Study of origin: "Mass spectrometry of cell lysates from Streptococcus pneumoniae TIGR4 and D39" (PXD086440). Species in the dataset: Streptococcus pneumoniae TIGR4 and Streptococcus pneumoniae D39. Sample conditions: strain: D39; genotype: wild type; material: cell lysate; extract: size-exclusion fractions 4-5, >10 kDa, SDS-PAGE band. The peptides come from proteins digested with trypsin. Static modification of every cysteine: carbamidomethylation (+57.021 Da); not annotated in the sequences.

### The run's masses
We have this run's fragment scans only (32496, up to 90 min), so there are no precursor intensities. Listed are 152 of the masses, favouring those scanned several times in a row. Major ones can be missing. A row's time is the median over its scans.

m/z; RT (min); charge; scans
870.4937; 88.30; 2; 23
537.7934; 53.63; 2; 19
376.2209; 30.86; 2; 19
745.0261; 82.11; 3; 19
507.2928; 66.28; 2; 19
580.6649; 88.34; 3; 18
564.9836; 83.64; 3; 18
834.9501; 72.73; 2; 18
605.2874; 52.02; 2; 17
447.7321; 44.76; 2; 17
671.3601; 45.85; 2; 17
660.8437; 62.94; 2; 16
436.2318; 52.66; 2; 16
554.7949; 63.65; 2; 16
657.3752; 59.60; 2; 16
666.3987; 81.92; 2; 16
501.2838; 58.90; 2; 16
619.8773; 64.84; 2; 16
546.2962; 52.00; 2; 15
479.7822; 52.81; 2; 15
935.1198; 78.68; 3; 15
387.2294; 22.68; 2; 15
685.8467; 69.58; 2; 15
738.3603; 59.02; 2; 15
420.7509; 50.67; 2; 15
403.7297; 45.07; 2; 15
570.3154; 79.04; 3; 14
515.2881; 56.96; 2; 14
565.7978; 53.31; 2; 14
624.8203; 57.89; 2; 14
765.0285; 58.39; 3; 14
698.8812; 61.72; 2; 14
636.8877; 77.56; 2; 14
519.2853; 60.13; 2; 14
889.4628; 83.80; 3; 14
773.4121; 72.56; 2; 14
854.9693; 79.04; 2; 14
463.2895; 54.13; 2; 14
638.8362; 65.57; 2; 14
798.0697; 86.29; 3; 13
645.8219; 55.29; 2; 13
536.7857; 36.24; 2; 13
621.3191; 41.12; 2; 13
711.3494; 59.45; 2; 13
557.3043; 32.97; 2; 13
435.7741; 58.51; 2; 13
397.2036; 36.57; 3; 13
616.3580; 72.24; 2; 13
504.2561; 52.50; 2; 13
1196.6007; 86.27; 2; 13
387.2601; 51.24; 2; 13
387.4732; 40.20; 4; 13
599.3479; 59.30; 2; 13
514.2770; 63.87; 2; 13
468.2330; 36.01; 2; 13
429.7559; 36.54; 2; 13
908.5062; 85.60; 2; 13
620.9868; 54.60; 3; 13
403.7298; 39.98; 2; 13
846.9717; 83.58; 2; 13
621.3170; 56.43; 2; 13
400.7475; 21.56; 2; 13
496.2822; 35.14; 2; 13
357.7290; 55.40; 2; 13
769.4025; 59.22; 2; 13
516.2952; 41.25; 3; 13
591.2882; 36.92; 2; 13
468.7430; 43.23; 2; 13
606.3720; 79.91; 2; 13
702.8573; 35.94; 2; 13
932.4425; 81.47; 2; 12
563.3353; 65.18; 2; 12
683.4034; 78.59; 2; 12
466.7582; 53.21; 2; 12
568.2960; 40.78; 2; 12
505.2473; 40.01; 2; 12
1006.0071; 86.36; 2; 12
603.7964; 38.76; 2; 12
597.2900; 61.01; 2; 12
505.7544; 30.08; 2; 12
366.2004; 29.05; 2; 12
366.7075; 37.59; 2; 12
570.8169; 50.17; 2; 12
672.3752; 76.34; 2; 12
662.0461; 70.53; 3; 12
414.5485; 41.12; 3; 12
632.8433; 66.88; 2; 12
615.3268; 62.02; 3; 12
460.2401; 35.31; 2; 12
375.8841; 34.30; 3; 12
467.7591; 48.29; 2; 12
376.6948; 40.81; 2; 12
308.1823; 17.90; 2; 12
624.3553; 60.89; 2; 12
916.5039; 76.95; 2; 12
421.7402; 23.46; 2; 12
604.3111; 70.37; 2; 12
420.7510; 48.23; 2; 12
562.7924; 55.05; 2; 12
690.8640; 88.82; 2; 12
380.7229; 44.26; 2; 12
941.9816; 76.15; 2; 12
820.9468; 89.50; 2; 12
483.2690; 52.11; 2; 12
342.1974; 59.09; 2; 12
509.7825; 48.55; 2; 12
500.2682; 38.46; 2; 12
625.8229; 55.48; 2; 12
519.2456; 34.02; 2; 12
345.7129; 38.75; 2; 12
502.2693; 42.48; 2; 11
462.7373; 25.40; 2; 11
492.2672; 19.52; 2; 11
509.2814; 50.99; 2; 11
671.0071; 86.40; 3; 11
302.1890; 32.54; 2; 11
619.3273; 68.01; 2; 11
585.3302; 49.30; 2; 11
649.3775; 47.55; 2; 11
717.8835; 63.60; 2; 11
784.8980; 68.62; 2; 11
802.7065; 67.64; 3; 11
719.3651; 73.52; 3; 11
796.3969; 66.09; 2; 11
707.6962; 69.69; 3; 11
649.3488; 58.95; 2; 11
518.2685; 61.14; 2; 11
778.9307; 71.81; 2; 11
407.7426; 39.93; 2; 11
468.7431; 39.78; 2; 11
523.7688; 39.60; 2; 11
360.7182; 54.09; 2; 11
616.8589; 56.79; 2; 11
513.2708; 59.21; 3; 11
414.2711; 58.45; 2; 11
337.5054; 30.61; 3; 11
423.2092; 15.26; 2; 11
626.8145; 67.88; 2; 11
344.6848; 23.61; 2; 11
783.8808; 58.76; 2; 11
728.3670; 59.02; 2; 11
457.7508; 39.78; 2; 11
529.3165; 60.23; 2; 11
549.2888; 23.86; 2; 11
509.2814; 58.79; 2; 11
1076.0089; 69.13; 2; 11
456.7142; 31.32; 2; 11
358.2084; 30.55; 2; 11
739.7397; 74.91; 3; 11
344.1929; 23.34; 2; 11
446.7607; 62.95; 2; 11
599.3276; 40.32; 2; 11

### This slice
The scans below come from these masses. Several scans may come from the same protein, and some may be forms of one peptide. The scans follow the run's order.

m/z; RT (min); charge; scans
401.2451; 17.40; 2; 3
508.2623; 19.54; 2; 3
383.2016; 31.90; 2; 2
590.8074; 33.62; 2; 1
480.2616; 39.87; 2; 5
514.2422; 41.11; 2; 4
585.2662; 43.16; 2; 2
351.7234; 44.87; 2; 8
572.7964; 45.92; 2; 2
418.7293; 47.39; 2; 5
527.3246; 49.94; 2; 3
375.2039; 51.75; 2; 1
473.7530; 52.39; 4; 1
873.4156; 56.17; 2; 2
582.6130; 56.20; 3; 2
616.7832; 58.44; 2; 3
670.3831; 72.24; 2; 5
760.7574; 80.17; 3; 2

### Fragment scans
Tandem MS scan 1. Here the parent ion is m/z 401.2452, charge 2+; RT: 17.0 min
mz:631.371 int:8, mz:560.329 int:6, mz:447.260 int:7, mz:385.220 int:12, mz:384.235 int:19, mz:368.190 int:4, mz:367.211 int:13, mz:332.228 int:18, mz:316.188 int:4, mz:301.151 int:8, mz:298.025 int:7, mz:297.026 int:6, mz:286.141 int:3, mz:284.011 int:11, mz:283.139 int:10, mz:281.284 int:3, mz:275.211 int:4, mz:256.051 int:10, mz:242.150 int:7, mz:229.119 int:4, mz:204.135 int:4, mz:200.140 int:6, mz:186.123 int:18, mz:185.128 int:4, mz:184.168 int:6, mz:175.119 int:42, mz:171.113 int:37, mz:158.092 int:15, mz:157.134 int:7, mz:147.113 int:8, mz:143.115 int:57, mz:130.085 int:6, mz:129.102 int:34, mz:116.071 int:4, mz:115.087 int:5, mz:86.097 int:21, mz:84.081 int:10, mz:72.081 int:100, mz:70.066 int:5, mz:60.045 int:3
Possible identities:
1. VAALDGKK	0.99
Source protein: Ketol-acid reductoisomerase (NADP(+)) (ilvC, Q04M32)
What each peak is: {"72.08": "imm. V", "84.08": "imm. K-NH3", "86.10": "imm. L/I", "129.10": "y1-H2O", "130.09": "y1-NH3", "143.12": "a2", "147.11": "y1", "157.13": "internal AL-CO", "171.11": "b2", "185.13": "internal AL", "186.12": "internal GK", "229.12": "internal LD", "242.15": "b3", "275.21": "y2", "286.14": "internal LDG", "301.15": "internal DGK", "316.19": "y6++", "332.23": "y3", "447.26": "y4", "631.37": "y6"}

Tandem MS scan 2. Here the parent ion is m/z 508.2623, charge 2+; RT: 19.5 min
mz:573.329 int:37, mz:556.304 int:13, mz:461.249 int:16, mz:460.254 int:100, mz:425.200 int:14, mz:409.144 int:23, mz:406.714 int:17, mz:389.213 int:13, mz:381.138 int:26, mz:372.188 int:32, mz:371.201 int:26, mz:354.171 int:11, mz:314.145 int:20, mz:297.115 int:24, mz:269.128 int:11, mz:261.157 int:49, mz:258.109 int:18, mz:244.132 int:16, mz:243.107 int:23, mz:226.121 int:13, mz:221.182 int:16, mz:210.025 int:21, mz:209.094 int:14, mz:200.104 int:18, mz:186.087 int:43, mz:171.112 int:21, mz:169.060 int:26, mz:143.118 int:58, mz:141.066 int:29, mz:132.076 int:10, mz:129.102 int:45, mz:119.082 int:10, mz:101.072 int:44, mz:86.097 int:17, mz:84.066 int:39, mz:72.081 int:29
Possible identities:
1. ANQEIAQNK	0.99
Source protein: ATP synthase subunit b (atpF, Q04HT5)
What each peak is: {"86.10": "imm. L/I", "101.07": "imm. Q", "129.10": "y1-H2O", "169.06": "b2-NH3", "186.09": "b2", "200.10": "internal AQ", "243.11": "internal NQ", "244.13": "y2-NH3", "258.11": "internal QE", "261.16": "y2", "297.12": "b3-NH3", "314.15": "b3", "371.20": "y3-H2O", "372.19": "y3-NH3", "389.21": "y3", "406.71": "y7-H2O++", "460.25": "y4", "556.30": "y5-NH3", "573.33": "y5"}

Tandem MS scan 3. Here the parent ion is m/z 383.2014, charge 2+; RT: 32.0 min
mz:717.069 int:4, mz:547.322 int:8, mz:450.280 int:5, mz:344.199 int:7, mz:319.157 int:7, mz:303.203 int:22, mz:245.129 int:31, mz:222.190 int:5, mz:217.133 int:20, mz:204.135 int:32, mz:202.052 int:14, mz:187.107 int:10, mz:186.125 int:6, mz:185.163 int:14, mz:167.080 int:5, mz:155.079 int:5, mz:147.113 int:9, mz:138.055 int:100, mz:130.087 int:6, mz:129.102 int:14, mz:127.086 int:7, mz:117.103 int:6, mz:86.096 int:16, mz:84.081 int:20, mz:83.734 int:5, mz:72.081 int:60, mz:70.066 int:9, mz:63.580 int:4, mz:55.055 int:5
Possible identities:
1. AM(ox)PFVGK	0.99
Source protein: Ketol-acid reductoisomerase (NADP(+)) (ilvC, Q04M32)
What each peak is: {"70.07": "imm. P", "72.08": "imm. V", "84.08": "imm. K-NH3", "129.10": "y1-H2O", "130.09": "y1-NH3", "147.11": "y1", "186.13": "y2-H2O", "187.11": "y2-NH3", "204.14": "y2", "303.20": "y3", "344.20": "internal PFV", "450.28": "y4", "547.32": "y5"}

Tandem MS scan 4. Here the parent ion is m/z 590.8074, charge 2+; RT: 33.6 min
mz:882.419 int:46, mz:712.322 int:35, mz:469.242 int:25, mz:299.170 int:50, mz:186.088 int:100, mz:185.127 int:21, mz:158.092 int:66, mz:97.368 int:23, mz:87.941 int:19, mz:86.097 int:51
Possible identities:
1. NAIAVNEHNAK	0.90
Source protein: L-serine dehydratase (sdhA, A0A0H2ZPZ7)
What each peak is: {"86.10": "imm. L/I", "158.09": "a2", "185.13": "internal AI", "186.09": "b2", "299.17": "b3", "469.24": "y4"}

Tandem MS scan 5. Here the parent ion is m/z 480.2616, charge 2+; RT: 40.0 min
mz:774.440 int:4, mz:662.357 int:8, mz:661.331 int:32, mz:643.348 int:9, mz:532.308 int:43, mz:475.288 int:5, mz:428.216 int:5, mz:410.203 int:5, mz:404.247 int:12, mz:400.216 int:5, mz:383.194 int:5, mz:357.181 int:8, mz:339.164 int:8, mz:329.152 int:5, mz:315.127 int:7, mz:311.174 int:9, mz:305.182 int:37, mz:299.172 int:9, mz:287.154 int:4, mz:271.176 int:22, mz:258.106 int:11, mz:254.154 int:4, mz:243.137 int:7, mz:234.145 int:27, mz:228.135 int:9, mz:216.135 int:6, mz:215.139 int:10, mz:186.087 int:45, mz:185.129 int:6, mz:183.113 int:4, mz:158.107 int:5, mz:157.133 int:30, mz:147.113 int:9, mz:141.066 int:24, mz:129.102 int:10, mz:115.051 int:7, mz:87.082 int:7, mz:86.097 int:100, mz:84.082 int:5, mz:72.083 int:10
Possible identities:
1. GGAIEGAVASK	0.99
Source protein: Large ribosomal subunit protein uL10 (rplJ, Q04JZ3)
What each peak is: {"72.08": "imm. V", "84.08": "imm. K-NH3", "86.10": "imm. L/I", "115.05": "b2", "129.10": "y1-H2O", "147.11": "y1", "157.13": "internal AI-CO", "185.13": "internal AI", "186.09": "b3", "216.14": "y2-H2O", "228.14": "internal GAV", "234.15": "y2", "271.18": "a4", "299.17": "b4", "305.18": "y3", "400.22": "a5", "404.25": "y4", "410.20": "b5-H2O", "428.22": "b5", "475.29": "y5", "532.31": "y6", "643.35": "y7-H2O", "774.44": "y8"}

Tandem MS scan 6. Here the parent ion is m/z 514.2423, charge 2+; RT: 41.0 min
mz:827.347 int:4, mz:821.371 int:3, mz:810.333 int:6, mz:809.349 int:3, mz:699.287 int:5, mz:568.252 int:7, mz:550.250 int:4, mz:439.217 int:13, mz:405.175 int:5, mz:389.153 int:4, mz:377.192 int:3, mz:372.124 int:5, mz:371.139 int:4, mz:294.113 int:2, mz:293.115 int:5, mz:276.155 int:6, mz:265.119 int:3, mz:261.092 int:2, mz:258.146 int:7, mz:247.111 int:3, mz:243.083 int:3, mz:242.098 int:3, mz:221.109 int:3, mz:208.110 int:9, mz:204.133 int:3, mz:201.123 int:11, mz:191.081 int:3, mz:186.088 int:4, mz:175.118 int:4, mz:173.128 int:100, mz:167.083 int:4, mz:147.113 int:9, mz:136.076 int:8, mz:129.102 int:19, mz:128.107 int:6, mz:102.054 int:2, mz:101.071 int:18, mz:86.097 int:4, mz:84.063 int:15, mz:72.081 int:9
Possible identities:
1. TVQMEYEK	0.99
Source protein: Ketol-acid reductoisomerase (NADP(+)) (ilvC, Q04M32)
What each peak is: {"72.08": "imm. V", "101.07": "imm. Q", "102.05": "imm. E", "129.10": "y1-H2O", "136.08": "imm. Y", "147.11": "y1", "173.13": "a2", "201.12": "b2", "258.15": "y2-H2O", "265.12": "internal EY-CO", "276.16": "y2", "293.12": "internal EY", "405.18": "y6-H2O++", "439.22": "y3", "550.25": "y4-H2O", "568.25": "y4", "809.35": "y6-H2O", "810.33": "y6-NH3", "827.35": "y6"}

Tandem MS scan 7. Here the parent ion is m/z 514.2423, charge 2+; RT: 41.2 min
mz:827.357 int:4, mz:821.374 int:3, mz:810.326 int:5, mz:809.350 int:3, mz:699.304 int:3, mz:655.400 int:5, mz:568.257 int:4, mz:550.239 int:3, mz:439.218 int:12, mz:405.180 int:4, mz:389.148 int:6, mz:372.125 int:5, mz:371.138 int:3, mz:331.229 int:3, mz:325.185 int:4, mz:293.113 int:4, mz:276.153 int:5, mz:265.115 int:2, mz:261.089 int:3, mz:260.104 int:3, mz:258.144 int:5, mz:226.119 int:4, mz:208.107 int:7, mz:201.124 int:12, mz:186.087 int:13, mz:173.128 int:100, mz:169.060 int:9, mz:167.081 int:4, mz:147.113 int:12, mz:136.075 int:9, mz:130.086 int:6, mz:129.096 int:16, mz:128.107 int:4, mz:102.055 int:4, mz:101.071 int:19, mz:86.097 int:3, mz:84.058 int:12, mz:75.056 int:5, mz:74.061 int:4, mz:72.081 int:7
The same precursor as scan 6 and at about the same time. Recurring here: that scan's b2, y1, y2, y3, y4 and y6.
Possible identities:
1. TVQMEYEK	0.99
Source protein: Ketol-acid reductoisomerase (NADP(+)) (ilvC, Q04M32)
What each peak is: {"72.08": "imm. V", "74.06": "a1", "101.07": "imm. Q", "102.06": "imm. E", "130.09": "y1-NH3", "136.08": "imm. Y", "147.11": "y1", "173.13": "a2", "201.12": "b2", "258.14": "y2-H2O", "260.10": "internal QM", "261.09": "internal ME", "276.15": "y2", "293.11": "internal EY", "371.14": "internal QME-H2O", "389.15": "internal QME", "405.18": "y6-H2O++", "439.22": "y3", "568.26": "y4", "699.30": "y5", "809.35": "y6-H2O", "810.33": "y6-NH3", "827.36": "y6"}

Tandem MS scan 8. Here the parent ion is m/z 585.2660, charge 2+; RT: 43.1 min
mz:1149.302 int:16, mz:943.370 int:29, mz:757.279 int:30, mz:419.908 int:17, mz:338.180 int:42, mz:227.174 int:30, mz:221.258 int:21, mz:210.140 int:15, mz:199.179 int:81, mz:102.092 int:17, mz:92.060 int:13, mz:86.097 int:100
Possible identities:
1. IIADSGCDYR	0.90
Source protein: DegV domain-containing protein SP_0742 (SP_0742, Q97RQ6)
What each peak is: {"86.10": "imm. L/I", "199.18": "a2", "227.17": "b2", "338.18": "y2", "757.28": "y6", "943.37": "y8"}

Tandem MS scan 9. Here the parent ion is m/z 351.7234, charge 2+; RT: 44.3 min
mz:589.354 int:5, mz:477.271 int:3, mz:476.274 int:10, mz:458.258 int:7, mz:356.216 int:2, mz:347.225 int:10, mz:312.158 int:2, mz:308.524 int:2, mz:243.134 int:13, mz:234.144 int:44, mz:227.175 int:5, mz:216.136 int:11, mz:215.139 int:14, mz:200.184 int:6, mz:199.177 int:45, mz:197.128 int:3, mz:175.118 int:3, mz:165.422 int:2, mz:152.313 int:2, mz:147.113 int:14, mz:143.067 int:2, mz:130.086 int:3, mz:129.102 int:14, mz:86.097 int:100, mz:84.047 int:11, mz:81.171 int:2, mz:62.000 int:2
Possible identities: no peptide assigned

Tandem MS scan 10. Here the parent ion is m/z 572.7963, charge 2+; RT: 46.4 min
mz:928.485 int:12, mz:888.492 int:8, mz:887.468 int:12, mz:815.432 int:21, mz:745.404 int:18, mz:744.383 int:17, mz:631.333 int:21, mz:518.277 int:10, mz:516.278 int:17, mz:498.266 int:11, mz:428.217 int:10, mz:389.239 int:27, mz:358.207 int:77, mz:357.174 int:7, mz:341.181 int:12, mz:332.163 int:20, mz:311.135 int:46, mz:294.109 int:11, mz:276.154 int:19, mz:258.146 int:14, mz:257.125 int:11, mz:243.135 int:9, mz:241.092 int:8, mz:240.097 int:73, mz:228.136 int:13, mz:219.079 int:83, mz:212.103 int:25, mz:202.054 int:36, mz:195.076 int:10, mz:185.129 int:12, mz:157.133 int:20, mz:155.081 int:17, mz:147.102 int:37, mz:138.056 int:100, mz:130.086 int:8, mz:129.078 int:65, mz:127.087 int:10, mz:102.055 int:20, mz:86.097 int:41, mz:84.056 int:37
Possible identities:
1. EQAANLEIEK	0.99
Source protein: Ketol-acid reductoisomerase (NADP(+)) (ilvC, Q04M32)
What each peak is: {"86.10": "imm. L/I", "102.06": "a1", "130.09": "y1-NH3", "240.10": "b2-H2O", "257.13": "internal AAN", "258.15": "y2-H2O", "276.15": "y2", "311.14": "b3-H2O", "357.17": "internal NLE", "389.24": "y3", "518.28": "y4", "745.40": "y6", "887.47": "y8"}
Probable second peptide in the scan: AM(ox)IALDGTPNK (2+, m/z 573.79): b2 219.08, b3 332.16, y3 358.21, b5 516.28, y7 744.38

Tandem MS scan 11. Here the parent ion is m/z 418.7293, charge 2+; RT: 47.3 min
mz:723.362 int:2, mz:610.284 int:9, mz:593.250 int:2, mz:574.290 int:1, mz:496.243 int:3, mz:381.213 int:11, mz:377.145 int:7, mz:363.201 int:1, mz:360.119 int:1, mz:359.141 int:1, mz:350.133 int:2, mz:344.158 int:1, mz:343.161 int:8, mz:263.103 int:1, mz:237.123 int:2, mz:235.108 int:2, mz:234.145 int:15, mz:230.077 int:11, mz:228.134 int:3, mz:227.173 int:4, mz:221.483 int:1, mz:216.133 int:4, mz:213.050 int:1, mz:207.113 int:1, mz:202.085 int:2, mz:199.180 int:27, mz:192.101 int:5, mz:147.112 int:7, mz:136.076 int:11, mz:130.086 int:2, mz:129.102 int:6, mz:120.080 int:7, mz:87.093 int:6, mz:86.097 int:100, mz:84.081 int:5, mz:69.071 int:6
Possible identities:
1. ILNDFSK	0.99
Source protein: Large ribosomal subunit protein uL10 (rplJ, Q04JZ3)
What each peak is: {"84.08": "imm. K-NH3", "86.10": "imm. L/I", "120.08": "imm. F", "129.10": "y1-H2O", "130.09": "y1-NH3", "147.11": "y1", "199.18": "a2", "207.11": "internal FS-CO", "216.13": "y2-H2O", "227.17": "b2", "228.13": "internal LN", "230.08": "internal ND", "234.15": "y2", "235.11": "internal FS", "263.10": "internal DF", "343.16": "internal LND", "350.13": "internal DFS", "363.20": "y3-H2O", "377.15": "internal NDF", "381.21": "y3", "496.24": "y4", "593.25": "y5-NH3", "610.28": "y5", "723.36": "y6"}

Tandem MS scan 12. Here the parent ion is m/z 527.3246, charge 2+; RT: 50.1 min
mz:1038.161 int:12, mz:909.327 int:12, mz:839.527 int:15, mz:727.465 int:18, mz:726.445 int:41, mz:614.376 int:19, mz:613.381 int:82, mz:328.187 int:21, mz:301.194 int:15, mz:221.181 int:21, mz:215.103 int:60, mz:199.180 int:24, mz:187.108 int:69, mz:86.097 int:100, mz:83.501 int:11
Possible identities:
1. DVIIGVRPGK	0.90
Source protein: Ketol-acid reductoisomerase (NADP(+)) (ilvC, Q04M32)
What each peak is: {"86.10": "imm. L/I", "187.11": "a2", "215.10": "b2", "328.19": "b3", "613.38": "y6"}

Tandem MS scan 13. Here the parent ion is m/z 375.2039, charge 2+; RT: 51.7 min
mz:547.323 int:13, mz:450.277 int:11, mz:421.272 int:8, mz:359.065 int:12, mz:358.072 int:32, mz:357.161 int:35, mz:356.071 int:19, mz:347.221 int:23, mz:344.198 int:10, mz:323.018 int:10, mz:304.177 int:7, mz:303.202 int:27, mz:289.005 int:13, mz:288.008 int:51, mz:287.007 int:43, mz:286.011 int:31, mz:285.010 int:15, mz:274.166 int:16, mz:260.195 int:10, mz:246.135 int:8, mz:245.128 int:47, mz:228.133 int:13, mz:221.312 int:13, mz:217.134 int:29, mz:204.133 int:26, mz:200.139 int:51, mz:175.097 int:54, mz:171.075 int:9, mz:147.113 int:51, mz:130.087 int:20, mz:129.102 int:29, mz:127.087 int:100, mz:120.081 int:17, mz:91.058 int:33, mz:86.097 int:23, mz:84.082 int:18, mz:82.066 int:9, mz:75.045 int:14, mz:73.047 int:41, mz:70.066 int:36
Compared with scan 3, the neutral mass is about 16.00 Da lighter. The peaks in common include that scan's y1, y2, y3, y4 and y5.
Possible identities:
1. AMPFVGK	0.99
Source protein: Ketol-acid reductoisomerase (NADP(+)) (ilvC, Q04M32)
What each peak is: {"70.07": "imm. P", "84.08": "imm. K-NH3", "120.08": "imm. F", "129.10": "y1-H2O", "130.09": "y1-NH3", "147.11": "y1", "204.13": "y2", "274.17": "y5++", "303.20": "y3", "344.20": "internal PFV", "450.28": "y4", "547.32": "y5"}

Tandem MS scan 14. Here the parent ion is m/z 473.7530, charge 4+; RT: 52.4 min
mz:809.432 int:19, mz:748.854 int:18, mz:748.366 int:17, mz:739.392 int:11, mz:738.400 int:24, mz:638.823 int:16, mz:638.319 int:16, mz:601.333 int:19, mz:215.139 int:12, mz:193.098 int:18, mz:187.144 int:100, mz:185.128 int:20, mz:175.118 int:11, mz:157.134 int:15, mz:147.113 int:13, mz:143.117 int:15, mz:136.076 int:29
Possible identities:
1. IAVIGYGSQGHAHAQNLR	0.90
Source protein: Ketol-acid reductoisomerase (NADP(+)) (ilvC, Q04M32)
What each peak is: {"136.08": "imm. Y", "157.13": "a2", "175.12": "y1", "185.13": "b2", "601.33": "y5", "638.32": "y12++", "638.82": "y12++ iso1", "738.40": "y6", "748.37": "y14++", "809.43": "y7"}

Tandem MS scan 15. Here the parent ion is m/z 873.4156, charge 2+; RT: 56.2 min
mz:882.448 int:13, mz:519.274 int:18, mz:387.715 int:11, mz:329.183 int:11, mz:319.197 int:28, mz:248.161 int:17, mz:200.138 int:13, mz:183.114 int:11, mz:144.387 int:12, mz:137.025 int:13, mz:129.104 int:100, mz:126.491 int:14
Possible identities:
1. AKEDGFDTYTVAEATK	0.90
Source protein: Ketol-acid reductoisomerase (NADP(+)) (ilvC, Q04M32)
What each peak is: {"183.11": "b2-NH3", "200.14": "b2", "248.16": "y2", "319.20": "y3", "329.18": "b3", "519.27": "y5", "882.45": "y8"}

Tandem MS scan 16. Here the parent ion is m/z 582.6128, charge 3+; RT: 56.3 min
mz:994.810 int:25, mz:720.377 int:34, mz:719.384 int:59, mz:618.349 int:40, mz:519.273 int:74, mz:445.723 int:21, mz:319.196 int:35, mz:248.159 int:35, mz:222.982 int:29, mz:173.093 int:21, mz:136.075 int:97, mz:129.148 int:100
Same neutral mass as scan 15, at another charge and at about the same time. Recurring here: scan 15's y2, y3 and y5.
Possible identities:
1. AKEDGFDTYTVAEATK	0.90
Source protein: Ketol-acid reductoisomerase (NADP(+)) (ilvC, Q04M32)
What each peak is: {"136.08": "imm. Y", "248.16": "y2", "319.20": "y3", "519.27": "y5", "618.35": "y6", "719.38": "y7"}

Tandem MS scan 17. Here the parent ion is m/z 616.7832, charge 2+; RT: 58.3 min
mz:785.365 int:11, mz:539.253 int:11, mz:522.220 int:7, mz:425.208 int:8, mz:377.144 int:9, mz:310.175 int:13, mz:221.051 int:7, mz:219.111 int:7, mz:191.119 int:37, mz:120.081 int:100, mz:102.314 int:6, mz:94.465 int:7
Possible identities:
1. FANDFVNDYK	0.90
Source protein: Ketol-acid reductoisomerase (NADP(+)) (ilvC, Q04M32)
What each peak is: {"120.08": "imm. F", "191.12": "a2", "219.11": "b2", "310.18": "y2", "377.14": "internal NDF", "425.21": "y3", "522.22": "y4-NH3", "539.25": "y4"}

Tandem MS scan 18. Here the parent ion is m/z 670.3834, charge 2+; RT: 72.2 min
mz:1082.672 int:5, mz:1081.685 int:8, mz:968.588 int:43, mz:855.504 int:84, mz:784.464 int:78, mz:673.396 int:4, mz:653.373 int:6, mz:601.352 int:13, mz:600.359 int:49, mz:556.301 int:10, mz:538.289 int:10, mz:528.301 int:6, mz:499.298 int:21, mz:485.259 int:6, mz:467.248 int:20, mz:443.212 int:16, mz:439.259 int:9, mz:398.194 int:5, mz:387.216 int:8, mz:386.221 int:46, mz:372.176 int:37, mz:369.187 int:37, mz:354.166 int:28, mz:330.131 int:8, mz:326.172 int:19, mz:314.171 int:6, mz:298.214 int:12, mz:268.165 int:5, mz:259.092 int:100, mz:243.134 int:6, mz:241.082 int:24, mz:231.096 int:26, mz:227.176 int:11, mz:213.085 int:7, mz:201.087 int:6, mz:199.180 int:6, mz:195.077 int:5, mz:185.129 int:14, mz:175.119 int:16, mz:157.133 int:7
Possible identities:
1. EEILALATLPNR	0.99
Source protein: Large ribosomal subunit protein uL10 (rplJ, Q04JZ3)
What each peak is: {"157.13": "internal LA-CO", "175.12": "y1", "185.13": "internal LA", "199.18": "internal IL-CO", "227.18": "internal IL", "231.10": "a2", "241.08": "b2-H2O", "243.13": "internal EI", "259.09": "b2", "298.21": "internal ILA", "354.17": "b3-H2O", "369.19": "y3-NH3", "372.18": "b3", "467.25": "b4-H2O", "485.26": "b4", "499.30": "y4", "528.30": "a5", "538.29": "b5-H2O", "556.30": "b5", "653.37": "y6-H2O", "784.46": "y7", "855.50": "y8", "968.59": "y9"}

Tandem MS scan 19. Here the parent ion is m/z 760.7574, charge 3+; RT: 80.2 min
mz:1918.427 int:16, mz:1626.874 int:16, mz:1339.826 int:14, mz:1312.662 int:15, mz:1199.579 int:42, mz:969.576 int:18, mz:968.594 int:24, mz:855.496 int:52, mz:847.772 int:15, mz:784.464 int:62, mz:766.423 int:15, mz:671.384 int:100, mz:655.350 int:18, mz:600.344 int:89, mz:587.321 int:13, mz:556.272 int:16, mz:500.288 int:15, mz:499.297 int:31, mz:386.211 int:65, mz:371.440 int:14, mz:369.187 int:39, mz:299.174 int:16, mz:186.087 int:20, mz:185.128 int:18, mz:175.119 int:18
Compared with scan 18, the neutral mass is about 940.50 Da heavier. Recurring here: that scan's y1, y4, y7, y8 and y9. Shifted by that mass: scan 18's b2 to 1199.58 (b13 here), b3 to 1312.66 (b14 here).
Possible identities:
1. GGAIEGAVASKEEILALATLPNR	0.99
Source protein: Large ribosomal subunit protein uL10 (rplJ, Q04JZ3)
What each peak is: {"175.12": "y1", "185.13": "internal AI", "186.09": "b3", "299.17": "b4", "369.19": "y3-NH3", "386.21": "y3", "499.30": "y4", "556.27": "b7", "600.34": "y5", "655.35": "b8", "671.38": "y6", "784.46": "y7", "855.50": "y8", "968.59": "y9", "1199.58": "b13", "1312.66": "b14"}

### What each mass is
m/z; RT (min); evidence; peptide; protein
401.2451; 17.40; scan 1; VAALDGKK; ilvC
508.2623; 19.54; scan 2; ANQEIAQNK; atpF
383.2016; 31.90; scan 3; AM(ox)PFVGK; ilvC
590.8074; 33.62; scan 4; NAIAVNEHNAK; sdhA
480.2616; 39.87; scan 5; GGAIEGAVASK; rplJ
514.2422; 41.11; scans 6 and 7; TVQMEYEK; ilvC
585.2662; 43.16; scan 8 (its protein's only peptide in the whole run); IIADSGCDYR; SP_0742 (rests on one peptide)
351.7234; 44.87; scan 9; unknown; -
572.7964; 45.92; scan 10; EQAANLEIEK; ilvC
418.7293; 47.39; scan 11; ILNDFSK; rplJ
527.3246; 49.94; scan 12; DVIIGVRPGK; ilvC
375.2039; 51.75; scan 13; AMPFVGK; ilvC
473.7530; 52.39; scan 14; IAVIGYGSQGHAHAQNLR; ilvC
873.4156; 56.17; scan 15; AKEDGFDTYTVAEATK; ilvC
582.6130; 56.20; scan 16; AKEDGFDTYTVAEATK; ilvC
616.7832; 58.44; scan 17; FANDFVNDYK; ilvC
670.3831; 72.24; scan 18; EEILALATLPNR; rplJ
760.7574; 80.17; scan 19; GGAIEGAVASKEEILALATLPNR; rplJ

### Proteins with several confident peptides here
- Scans 1, 3, 6, 7, 10, 12, 13, 14, 15, 16 and 17: 8 peptides of Ketol-acid reductoisomerase (NADP(+)) (ilvC, Q04M32). These scans cover residues 2-9, 13-38, 43-52, 57-72, 287-296, 307-316 and 324-330 of its 340 residues.
- Scans 5, 11, 18 and 19: 4 peptides of Large ribosomal subunit protein uL10 (rplJ, Q04JZ3). These scans cover residues 96-102 and 111-133 of its 166 residues.